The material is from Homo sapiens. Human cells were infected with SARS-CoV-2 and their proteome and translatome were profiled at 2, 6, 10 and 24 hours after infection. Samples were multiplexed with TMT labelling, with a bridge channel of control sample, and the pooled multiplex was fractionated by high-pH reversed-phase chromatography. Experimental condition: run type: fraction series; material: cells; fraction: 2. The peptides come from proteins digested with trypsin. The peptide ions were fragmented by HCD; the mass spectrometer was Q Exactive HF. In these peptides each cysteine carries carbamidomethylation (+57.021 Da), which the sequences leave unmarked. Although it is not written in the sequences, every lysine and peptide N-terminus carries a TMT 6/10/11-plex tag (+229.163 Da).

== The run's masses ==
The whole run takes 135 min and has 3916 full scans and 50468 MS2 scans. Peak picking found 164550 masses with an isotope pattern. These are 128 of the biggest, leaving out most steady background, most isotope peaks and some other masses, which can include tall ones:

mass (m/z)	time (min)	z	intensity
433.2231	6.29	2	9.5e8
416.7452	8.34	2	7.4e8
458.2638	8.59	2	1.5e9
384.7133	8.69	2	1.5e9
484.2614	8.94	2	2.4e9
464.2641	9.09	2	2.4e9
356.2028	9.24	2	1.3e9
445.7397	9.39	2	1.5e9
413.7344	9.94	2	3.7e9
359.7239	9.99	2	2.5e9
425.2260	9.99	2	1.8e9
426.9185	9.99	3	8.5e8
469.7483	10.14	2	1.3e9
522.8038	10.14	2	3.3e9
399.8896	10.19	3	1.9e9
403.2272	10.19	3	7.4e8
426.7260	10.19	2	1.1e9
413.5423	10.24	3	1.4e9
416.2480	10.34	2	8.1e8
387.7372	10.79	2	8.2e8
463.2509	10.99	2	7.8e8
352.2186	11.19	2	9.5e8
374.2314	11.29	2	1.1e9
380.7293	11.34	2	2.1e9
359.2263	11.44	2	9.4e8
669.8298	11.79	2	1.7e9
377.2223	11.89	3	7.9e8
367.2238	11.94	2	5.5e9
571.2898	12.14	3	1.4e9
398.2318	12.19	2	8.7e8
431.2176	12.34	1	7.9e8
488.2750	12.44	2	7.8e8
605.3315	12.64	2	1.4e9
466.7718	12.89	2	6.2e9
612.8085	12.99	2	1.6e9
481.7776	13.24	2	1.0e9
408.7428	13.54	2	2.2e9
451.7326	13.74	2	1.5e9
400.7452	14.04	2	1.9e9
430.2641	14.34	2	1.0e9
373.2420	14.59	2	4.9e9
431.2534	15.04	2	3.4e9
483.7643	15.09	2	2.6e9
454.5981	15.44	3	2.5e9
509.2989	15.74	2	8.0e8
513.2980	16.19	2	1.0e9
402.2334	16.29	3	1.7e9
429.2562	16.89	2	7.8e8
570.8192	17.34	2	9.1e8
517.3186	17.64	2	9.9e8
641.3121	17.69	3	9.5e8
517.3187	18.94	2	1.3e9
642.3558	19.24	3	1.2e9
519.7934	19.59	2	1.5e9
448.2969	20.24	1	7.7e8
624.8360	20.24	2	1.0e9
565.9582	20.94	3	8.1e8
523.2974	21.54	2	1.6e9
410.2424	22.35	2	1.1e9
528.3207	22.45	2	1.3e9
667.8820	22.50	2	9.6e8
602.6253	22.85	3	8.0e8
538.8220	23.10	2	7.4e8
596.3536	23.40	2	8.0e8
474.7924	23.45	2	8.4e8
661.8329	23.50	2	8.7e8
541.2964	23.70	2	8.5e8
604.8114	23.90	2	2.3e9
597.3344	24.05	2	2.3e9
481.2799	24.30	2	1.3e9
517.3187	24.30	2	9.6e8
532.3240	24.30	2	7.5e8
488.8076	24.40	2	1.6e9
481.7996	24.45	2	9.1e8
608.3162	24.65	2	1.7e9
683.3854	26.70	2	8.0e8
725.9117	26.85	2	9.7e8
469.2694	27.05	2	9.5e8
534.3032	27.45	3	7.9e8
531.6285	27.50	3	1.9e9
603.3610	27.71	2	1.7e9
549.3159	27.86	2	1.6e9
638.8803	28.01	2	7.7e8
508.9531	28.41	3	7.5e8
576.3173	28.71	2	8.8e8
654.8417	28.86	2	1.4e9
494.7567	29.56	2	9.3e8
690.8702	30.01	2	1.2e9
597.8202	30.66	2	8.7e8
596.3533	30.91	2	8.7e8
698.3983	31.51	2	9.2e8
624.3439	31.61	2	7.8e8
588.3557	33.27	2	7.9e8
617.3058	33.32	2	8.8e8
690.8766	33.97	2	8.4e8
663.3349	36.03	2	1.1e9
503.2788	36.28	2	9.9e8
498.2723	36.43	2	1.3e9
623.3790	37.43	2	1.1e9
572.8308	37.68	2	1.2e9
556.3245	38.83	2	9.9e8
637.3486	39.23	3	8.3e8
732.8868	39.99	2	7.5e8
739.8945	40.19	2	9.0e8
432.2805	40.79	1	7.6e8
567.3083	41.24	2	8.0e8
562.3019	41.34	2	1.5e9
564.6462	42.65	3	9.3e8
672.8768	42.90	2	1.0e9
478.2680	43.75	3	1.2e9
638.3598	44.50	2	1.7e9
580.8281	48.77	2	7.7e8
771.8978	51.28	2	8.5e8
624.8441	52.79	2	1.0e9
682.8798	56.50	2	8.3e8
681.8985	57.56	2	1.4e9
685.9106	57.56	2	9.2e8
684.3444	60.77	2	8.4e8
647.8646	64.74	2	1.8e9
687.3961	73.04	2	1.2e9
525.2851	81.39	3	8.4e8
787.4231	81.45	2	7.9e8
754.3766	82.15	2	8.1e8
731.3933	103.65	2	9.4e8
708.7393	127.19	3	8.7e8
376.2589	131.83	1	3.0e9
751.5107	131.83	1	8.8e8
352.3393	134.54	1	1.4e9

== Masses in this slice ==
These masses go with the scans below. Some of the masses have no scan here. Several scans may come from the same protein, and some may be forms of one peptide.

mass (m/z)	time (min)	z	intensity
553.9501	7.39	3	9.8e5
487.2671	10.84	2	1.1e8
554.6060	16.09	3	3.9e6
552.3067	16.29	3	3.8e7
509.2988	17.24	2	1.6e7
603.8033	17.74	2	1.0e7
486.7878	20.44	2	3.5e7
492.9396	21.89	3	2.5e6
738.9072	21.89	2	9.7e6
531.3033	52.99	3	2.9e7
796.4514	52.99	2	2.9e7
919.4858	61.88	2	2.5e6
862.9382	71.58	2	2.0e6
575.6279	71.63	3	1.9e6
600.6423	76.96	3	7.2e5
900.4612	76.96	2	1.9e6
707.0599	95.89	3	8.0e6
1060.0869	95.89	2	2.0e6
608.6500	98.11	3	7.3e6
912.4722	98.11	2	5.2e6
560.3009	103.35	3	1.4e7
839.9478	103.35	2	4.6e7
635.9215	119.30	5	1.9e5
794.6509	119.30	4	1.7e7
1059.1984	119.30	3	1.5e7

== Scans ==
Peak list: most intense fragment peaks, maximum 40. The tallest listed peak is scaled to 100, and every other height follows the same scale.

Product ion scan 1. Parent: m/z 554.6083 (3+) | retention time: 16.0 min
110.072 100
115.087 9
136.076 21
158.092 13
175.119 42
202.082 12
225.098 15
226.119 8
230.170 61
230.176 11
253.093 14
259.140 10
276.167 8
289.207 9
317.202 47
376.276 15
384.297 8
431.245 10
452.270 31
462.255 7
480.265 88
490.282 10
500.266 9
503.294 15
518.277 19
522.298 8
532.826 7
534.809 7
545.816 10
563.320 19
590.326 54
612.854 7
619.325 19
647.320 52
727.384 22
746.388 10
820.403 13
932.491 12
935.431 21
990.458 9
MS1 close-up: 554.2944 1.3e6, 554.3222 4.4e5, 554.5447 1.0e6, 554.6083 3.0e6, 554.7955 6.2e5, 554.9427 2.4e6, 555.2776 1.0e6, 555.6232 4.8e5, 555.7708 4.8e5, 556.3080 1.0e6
Putative peptide: SYPQDDHSNLTR
How sure: near certain, 99%
Also possible: nothing close
Interpreted peaks:
110.072	immonium H
136.076	immonium Y
158.092	y1-NH3
175.119	y1
202.082	SN internal
225.098	HS internal
226.119	PQ internal
230.170	whole tag
253.093	DH internal
259.140	y2-NH3
276.167	y2
289.207	a1
317.202	b1
452.270	a2
462.255	b2-H2O
480.265	b2
503.294	y4
590.326	y5
727.384	y6
820.403	b5
935.431	b6

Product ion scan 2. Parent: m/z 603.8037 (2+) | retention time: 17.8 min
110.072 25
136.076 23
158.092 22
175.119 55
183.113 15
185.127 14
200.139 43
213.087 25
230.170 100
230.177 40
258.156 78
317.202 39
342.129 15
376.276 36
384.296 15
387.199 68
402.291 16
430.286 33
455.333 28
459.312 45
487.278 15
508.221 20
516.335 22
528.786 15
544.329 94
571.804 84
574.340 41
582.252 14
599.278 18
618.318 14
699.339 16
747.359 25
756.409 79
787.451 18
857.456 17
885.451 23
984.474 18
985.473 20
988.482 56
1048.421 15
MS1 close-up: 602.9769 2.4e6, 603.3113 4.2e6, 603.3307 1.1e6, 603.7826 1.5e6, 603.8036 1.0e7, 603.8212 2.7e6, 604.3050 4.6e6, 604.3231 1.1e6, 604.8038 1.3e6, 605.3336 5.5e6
Putative peptide: SLNPDEM(+15.99)R
How sure: near certain, 99%
Also possible: nothing close
Interpreted peaks:
158.092	y1-NH3
175.119	y1
230.170	whole tag
258.156	y2-CH4SO
317.202	b1
342.129	PDE internal
387.199	y3-CH4SO
402.291	a2
430.286	b2
516.335	a3
544.329	b3
571.804	precursor-CH4SO^2+
599.278	y5-CH4SO
756.409	b5
857.456	a6
885.451	b6

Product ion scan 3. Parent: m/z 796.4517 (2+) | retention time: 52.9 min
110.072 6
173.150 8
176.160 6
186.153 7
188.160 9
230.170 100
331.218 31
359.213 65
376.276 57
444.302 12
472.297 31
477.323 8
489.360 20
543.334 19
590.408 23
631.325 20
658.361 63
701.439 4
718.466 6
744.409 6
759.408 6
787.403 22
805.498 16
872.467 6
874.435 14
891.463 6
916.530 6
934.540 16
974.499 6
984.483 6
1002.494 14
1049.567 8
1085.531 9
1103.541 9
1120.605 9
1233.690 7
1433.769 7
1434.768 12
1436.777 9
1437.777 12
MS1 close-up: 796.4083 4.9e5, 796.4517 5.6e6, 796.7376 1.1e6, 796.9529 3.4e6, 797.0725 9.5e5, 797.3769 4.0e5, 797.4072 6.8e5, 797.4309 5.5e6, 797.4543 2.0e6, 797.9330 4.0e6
Putative peptide: ELADESQTLK
How sure: near certain, 99%
Also possible: nothing close
Interpreted peaks:
230.170	whole tag
331.218	a1
359.213	b1
376.276	y1
444.302	a2
472.297	b2
489.360	y2
543.334	b3
590.408	y3
658.361	b4
701.439	y4-NH3
718.466	y4
759.408	a5
787.403	b5
805.498	y5
874.435	b6
916.530	y6-H2O
934.540	y6
974.499	a7
984.483	b7-H2O
1002.494	b7
1049.567	y7
1085.531	b8-H2O
1103.541	b8
1120.605	y8
1233.690	y9

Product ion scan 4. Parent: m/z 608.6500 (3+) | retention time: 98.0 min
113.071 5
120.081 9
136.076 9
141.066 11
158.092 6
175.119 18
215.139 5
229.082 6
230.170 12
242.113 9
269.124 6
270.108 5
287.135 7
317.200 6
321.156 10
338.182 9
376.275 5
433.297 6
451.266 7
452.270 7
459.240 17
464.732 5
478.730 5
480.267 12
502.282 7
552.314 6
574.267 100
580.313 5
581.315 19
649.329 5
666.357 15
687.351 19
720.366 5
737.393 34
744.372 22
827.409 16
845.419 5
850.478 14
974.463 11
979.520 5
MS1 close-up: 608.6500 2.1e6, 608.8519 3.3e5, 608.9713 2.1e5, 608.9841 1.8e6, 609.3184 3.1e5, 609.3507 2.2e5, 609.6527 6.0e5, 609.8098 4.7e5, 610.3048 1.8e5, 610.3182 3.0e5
Putative peptide: GGDDLGTEIANTLYR
How sure: near certain, 99%
Also possible: nothing close
Interpreted peaks:
136.076	immonium Y
158.092	y1-NH3
175.119	y1
215.139	TL internal
230.170	whole tag
269.124	ANT-H2O internal
287.135	ANT internal
321.156	y2-NH3
338.182	y2
451.266	y3
459.240	b3
552.314	y4
574.267	b4
649.329	y5-NH3
666.357	y5
687.351	b5
720.366	y6-NH3
737.393	y6
744.372	b6
827.409	b7-H2O
845.419	b7
850.478	y7
974.463	b8
979.520	y8

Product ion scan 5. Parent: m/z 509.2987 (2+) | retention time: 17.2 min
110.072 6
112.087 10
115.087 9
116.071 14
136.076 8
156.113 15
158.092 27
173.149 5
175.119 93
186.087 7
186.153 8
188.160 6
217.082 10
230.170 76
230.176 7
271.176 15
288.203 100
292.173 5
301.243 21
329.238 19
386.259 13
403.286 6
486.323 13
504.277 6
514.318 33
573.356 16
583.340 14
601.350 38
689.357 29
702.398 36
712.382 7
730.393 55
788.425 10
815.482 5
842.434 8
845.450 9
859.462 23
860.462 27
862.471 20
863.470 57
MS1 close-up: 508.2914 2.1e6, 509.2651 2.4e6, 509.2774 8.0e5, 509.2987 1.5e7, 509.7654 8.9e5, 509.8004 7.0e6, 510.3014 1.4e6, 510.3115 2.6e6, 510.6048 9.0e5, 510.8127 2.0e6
Putative peptide: VGQSEIR
How sure: near certain, 99%
Also possible: nothing close
Interpreted peaks:
112.087	immonium R-NH3
158.092	y1-NH3
175.119	y1
186.087	GQ internal
217.082	SE internal
230.170	whole tag
271.176	y2-NH3
288.203	y2
301.243	a1
329.238	b1
386.259	b2
486.323	a3
504.277	y4
514.318	b3
573.356	a4
583.340	b4-H2O
601.350	b4
689.357	y6
702.398	a5
712.382	b5-H2O
730.393	b5

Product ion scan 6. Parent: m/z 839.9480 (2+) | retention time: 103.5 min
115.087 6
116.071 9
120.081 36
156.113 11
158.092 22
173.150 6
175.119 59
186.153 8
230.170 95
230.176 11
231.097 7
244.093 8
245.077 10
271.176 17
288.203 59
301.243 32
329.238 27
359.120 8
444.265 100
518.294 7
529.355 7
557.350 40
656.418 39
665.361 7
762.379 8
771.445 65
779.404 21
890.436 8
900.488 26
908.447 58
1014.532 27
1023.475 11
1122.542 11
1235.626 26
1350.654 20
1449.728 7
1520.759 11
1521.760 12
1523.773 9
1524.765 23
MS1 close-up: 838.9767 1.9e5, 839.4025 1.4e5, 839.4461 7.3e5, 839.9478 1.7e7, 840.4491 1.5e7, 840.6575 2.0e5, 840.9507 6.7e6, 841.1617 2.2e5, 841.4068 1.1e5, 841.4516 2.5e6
Putative peptide: VDLVDENFTELR
How sure: near certain, 99%
Also possible: nothing close
Interpreted peaks:
120.081	immonium F
158.092	y1-NH3
175.119	y1
230.170	whole tag
231.097	TE internal
244.093	EN internal
245.077	DE internal
271.176	y2-NH3
288.203	y2
301.243	a1
329.238	b1
359.120	DEN internal
444.265	b2
518.294	y4
529.355	a3
557.350	b3
656.418	b4
665.361	y5
762.379	y6-NH3
771.445	b5
779.404	y6
890.436	y7-H2O
900.488	b6
908.447	y7
1014.532	b7
1023.475	y8
1122.542	y9
1235.626	y10
1350.654	y11

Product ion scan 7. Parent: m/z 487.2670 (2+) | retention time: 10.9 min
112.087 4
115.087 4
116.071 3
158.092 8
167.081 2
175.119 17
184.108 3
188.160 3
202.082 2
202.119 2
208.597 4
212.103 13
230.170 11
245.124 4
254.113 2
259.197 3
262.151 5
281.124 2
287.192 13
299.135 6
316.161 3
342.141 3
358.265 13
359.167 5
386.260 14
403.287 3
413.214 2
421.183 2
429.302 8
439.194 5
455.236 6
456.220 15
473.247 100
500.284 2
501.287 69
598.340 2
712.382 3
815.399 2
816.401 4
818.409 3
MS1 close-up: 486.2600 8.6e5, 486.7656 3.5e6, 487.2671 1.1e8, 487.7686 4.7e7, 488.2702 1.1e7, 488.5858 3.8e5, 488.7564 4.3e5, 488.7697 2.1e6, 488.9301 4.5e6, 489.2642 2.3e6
Putative peptide: GVDPNSR
How sure: near certain, 99%
Also possible: nothing close
Interpreted peaks:
112.087	immonium R-NH3
158.092	y1-NH3
175.119	y1
184.108	PN-CO internal
202.082	NS internal
212.103	PN internal
230.170	whole tag
245.124	y2-NH3
259.197	a1
262.151	y2
281.124	PNS-H2O internal
287.192	b1
299.135	PNS internal
358.265	a2
359.167	y3-NH3
386.260	b2
455.236	y4-H2O
456.220	y4-NH3
473.247	y4
501.287	b3
598.340	b4
712.382	b5

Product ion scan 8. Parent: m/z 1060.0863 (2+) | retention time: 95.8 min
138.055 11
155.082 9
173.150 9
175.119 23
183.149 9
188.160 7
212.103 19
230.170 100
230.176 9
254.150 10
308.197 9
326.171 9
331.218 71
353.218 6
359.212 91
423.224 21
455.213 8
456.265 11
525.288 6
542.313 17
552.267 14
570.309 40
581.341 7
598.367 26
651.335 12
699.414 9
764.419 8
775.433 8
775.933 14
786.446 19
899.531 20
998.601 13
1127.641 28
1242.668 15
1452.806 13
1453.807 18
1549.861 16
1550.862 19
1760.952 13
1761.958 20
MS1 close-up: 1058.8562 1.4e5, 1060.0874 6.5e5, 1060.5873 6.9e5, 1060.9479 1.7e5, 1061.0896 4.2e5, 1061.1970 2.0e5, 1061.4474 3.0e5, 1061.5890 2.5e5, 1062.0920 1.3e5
Putative peptide: EPNPPIDEVISTPGVVAR
How sure: near certain, 99%
Also possible: nothing close
Interpreted peaks:
155.082	PG internal
175.119	y1
212.103	PN internal
230.170	whole tag
254.150	PGV internal
308.197	PPI internal
326.171	PID internal
331.218	a1
353.218	PGVV internal
359.212	b1
423.224	PPID internal
455.213	PIDE internal
456.265	b2
542.313	a3
552.267	PPIDE internal
570.309	b3
581.341	y6-NH3
598.367	y6
651.335	PPIDEV internal
699.414	y7
764.419	b5
775.433	y15^2+
786.446	y8
899.531	y9
998.601	y10
1127.641	y11
1242.668	y12
1452.806	y14
1453.807	y14 isotope
1549.861	y15
1550.862	y15 isotope
1760.952	y17
1761.958	y17 isotope

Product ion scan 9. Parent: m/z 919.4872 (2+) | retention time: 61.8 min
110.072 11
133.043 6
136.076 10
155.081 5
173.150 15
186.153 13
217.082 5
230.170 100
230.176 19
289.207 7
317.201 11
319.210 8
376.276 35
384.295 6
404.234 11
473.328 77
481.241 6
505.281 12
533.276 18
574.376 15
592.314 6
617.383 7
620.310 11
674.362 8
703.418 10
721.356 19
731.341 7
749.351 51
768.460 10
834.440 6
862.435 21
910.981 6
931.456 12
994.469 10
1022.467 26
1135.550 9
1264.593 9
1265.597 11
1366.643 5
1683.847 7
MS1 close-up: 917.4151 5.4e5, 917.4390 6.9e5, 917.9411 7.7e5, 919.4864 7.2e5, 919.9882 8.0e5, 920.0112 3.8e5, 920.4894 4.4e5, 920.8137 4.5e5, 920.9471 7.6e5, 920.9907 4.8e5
Putative peptide: SSESELCIETPK
How sure: near certain, 99%
Also possible: nothing close
Interpreted peaks:
133.043	immonium C(cam)
217.082	SE internal
230.170	whole tag
289.207	a1
317.201	b1
376.276	y1
404.234	b2
473.328	y2
505.281	a3
533.276	b3
574.376	y3
592.314	a4
620.310	b4
703.418	y4
721.356	a5
731.341	b5-H2O
749.351	b5
834.440	a6
862.435	b6
994.469	a7
1022.467	b7
1135.550	b8
1264.593	b9
1265.597	b9 isotope

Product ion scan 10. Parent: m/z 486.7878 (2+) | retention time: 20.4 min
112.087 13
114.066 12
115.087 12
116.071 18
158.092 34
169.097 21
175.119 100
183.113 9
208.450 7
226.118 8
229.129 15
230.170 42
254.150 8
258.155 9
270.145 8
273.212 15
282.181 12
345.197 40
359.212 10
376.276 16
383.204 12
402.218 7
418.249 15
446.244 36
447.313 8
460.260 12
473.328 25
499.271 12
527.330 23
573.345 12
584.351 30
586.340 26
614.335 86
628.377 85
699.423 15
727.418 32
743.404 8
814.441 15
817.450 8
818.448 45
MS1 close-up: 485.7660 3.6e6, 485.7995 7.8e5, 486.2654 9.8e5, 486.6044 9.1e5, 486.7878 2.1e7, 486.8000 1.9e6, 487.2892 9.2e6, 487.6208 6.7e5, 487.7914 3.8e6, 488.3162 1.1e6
Putative peptide: DTPALAR
How sure: near certain, 99%
Also possible: nothing close
Interpreted peaks:
112.087	immonium R-NH3
158.092	y1-NH3
169.097	PA internal
175.119	y1
229.129	y2-NH3
230.170	whole tag
270.145	TPA internal
282.181	PAL internal
345.197	b1
418.249	a2
446.244	b2
527.330	y5
586.340	a4
614.335	b4
628.377	y6
699.423	a5
727.418	b5

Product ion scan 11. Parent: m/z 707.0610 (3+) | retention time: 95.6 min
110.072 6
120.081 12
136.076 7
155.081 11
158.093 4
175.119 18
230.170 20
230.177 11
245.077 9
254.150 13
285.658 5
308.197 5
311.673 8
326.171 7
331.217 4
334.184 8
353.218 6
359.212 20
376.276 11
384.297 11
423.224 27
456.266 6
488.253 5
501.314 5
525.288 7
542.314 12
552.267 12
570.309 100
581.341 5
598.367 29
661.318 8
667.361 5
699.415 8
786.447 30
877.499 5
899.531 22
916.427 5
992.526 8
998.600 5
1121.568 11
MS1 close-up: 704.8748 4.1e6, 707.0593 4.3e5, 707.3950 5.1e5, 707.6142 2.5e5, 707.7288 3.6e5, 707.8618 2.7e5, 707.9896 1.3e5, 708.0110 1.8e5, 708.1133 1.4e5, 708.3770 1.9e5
The same neutral mass as scan 8, at another charge and at about the same time. Recurring here: that scan's b2, b3, y1, y6, y7, y8, y9 and y10.
Putative peptide: EPNPPIDEVISTPGVVAR
How sure: near certain, 99%
Also possible: nothing close
Interpreted peaks:
155.081	PG internal
158.093	y1-NH3
175.119	y1
230.170	whole tag
245.077	DE internal
254.150	PGV internal
308.197	PPI internal
326.171	PID internal
331.217	a1
353.218	PGVV internal
359.212	b1
423.224	PPID internal
456.266	b2
501.314	y5
542.314	a3
552.267	PPIDE internal
570.309	b3
581.341	y6-NH3
598.367	y6
667.361	b4
699.415	y7
786.447	y8
877.499	b6
899.531	y9
992.526	b7
998.600	y10
1121.568	b8

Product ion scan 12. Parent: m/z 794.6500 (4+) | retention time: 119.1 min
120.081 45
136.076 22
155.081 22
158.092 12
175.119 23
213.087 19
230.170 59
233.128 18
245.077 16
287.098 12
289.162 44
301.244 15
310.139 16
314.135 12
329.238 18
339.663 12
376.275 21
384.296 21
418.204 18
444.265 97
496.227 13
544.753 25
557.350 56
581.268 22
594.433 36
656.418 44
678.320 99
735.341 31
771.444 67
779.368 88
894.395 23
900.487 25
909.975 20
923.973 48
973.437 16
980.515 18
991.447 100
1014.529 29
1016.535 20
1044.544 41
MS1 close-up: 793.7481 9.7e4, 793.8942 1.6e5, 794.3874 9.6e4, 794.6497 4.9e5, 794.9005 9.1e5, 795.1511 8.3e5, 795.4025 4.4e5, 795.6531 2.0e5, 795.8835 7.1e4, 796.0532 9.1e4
Relative to scan 6, the neutral mass is about 1496.69 Da heavier. Shared peaks include scan 6's b1, b2, b3, b4, b5, b6, b7 and y1.
Putative peptide: VDLVDENFTELRGEIAGPPDTPYEGGR
How sure: near certain, 99%
Also possible: nothing close
Interpreted peaks:
120.081	immonium F
136.076	immonium Y
155.081	GP internal
158.092	y1-NH3
175.119	y1
213.087	PD internal
230.170	whole tag
245.077	DE internal
289.162	y3
301.244	a1
310.139	PPD internal
314.135	PDT internal
329.238	b1
339.663	y6^2+
418.204	y4
444.265	b2
496.227	y9^2+
544.753	y10^2+
557.350	b3
581.268	y5
656.418	b4
678.320	y6
771.444	b5
779.368	y7
894.395	y8
900.487	b6
923.973	b14^2+
973.437	y9-H2O
980.515	b15^2+
991.447	y9
1014.529	b7
1044.544	b17^2+

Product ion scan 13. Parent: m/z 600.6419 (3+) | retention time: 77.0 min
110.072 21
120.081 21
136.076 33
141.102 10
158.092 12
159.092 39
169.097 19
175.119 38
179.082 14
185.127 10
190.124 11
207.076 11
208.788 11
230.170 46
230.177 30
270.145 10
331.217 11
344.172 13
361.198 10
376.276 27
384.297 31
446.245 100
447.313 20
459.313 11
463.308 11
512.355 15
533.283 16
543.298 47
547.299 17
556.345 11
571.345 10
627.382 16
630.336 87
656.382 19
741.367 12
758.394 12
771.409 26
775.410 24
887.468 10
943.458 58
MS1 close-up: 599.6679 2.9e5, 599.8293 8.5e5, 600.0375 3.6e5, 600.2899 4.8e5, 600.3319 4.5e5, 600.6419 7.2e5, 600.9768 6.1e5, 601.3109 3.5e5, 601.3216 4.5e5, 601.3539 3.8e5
Putative peptide: TDPLDGDVQPATWR
How sure: near certain, 99%
Also possible: nothing close
Interpreted peaks:
141.102	PA-CO internal
158.092	y1-NH3
159.092	immonium W
169.097	PA internal
175.119	y1
230.170	whole tag
270.145	PAT internal
331.217	b1
344.172	y2-NH3
361.198	y2
446.245	b2
533.283	y4
543.298	b3
630.336	y5
656.382	b4
741.367	y6-NH3
758.394	y6
771.409	b5
943.458	b7

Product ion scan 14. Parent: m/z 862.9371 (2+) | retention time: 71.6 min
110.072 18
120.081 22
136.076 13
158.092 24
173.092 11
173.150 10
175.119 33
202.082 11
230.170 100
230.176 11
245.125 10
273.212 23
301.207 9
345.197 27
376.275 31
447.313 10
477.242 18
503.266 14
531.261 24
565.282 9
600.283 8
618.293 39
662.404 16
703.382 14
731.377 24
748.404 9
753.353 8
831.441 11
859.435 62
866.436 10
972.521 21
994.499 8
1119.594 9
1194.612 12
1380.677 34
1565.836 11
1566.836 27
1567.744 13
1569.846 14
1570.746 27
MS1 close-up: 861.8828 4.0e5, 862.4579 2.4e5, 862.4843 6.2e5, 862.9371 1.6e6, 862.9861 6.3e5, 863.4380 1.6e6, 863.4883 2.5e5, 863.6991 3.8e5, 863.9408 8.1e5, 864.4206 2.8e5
Putative peptide: DGESLQLFEQSSR
How sure: near certain, 99%
Also possible: nothing close
Interpreted peaks:
120.081	immonium F
158.092	y1-NH3
175.119	y1
230.170	whole tag
245.125	y2-NH3
345.197	b1
477.242	y4
503.266	a3
531.261	b3
600.283	b4-H2O
618.293	b4
703.382	a5
731.377	b5
753.353	y6
831.441	a6
859.435	b6
866.436	y7
972.521	b7
994.499	y8
1119.594	b8
1194.612	y10
1380.677	y12

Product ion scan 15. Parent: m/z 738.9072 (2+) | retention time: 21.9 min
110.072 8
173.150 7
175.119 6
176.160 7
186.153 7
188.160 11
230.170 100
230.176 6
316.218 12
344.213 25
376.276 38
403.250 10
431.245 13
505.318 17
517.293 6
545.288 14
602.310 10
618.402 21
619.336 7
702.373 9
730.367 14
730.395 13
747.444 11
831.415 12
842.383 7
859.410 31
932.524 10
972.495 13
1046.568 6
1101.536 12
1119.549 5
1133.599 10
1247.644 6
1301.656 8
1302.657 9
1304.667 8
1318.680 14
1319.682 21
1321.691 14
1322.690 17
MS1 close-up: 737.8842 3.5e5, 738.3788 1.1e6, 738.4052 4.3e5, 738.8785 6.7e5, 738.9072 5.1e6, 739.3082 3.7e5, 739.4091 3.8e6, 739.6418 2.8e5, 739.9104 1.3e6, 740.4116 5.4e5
Putative peptide: NSNGQELEK
How sure: near certain, 99%
Also possible: nothing close
Interpreted peaks:
230.170	whole tag
316.218	a1
344.213	b1
376.276	y1
403.250	a2
431.245	b2
505.318	y2
517.293	a3
545.288	b3
602.310	b4
618.402	y3
702.373	a5
730.367	b5
730.395	precursor-NH3^2+
747.444	y4
831.415	a6
842.383	b6-NH3
859.410	b6
932.524	y6
972.495	b7
1046.568	y7
1101.536	b8
1133.599	y8

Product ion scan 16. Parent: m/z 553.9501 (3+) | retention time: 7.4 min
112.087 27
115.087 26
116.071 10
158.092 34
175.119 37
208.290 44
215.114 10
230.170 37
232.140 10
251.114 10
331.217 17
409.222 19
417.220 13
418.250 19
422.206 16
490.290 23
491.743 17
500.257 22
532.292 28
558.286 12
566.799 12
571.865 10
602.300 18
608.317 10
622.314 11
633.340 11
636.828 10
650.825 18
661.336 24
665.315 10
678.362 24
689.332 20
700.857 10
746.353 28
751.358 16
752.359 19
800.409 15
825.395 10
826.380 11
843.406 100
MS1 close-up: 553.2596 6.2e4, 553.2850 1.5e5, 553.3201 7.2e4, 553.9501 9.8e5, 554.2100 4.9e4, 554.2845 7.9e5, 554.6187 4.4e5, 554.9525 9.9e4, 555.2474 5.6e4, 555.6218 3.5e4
Putative peptide: TSNERPGSGQGQGR
How sure: near certain, 99%
Also possible: nothing close
Interpreted peaks:
112.087	immonium R-NH3
158.092	y1-NH3
175.119	y1
215.114	y2-NH3
230.170	whole tag
232.140	y2
331.217	b1
409.222	b5^2+
417.220	y4
418.250	b2
422.206	y9^2+
491.743	y10-NH3^2+
500.257	y10^2+
532.292	b3
558.286	b9^2+
602.300	y6
622.314	b10^2+
633.340	a4
650.825	b11^2+
661.336	b4
665.315	y13^2+
689.332	y7
746.353	y8
800.409	b5-NH3
825.395	y9-H2O
826.380	y9-NH3
843.406	y9

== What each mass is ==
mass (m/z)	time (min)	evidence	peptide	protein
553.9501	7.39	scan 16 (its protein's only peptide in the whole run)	TSNERPGSGQGQGR	SNIP1 (rests on one peptide)
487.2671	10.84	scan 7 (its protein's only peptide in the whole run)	GVDPNSR	JPT1 (rests on one peptide)
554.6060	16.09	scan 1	SYPQDDHSNLTR	FARS2
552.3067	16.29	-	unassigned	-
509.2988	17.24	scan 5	VGQSEIR	HUWE1
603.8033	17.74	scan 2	SLNPDEM(+15.99)R	KPNA1
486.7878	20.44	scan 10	DTPALAR	HUWE1
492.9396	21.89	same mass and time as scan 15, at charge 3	NSNGQELEK	HUWE1
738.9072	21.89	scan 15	NSNGQELEK	HUWE1
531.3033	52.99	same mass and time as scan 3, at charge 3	ELADESQTLK	NSFL1C
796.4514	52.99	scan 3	ELADESQTLK	NSFL1C
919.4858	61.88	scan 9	SSESELCIETPK	HUWE1
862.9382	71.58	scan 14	DGESLQLFEQSSR	FARS2
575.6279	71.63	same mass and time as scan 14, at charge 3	DGESLQLFEQSSR	FARS2
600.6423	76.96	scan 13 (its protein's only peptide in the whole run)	TDPLDGDVQPATWR	HGSNAT (rests on one peptide)
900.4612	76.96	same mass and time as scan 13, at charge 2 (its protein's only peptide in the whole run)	TDPLDGDVQPATWR	HGSNAT (rests on one peptide)
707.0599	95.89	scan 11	EPNPPIDEVISTPGVVAR	KPNA1
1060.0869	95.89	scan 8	EPNPPIDEVISTPGVVAR	KPNA1
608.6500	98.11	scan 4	GGDDLGTEIANTLYR	EXOSC7
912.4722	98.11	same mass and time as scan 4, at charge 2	GGDDLGTEIANTLYR	EXOSC7
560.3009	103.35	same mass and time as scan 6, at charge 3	VDLVDENFTELR	UBE2K
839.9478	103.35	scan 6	VDLVDENFTELR	UBE2K
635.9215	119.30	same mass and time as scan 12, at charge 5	VDLVDENFTELRGEIAGPPDTPYEGGR	UBE2K
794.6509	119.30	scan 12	VDLVDENFTELRGEIAGPPDTPYEGGR	UBE2K
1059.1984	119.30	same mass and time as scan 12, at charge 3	VDLVDENFTELRGEIAGPPDTPYEGGR	UBE2K

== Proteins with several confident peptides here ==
- Scans 1 and 14: 2 peptides of Phenylalanine--tRNA ligase, mitochondrial (FARS2, O95363). These scans cover residues 57-68 and 211-223 of its 451 residues.
- Scans 2, 8 and 11: 2 peptides of Importin subunit alpha-5 (KPNA1, P52294). These scans cover residues 18-25 and 113-130 of its 538 residues.
- Scans 5, 9, 10 and 15: 4 peptides of E3 ubiquitin-protein ligase HUWE1 (HUWE1, Q7Z6Z7). These scans cover residues 912-918, 1694-1702, 2127-2133 and 3233-3244 of its 4374 residues.
- Scans 6 and 12: 2 peptides of Ubiquitin-conjugating enzyme E2 K (UBE2K, P61086). These scans cover residues 29-55 of its 200 residues.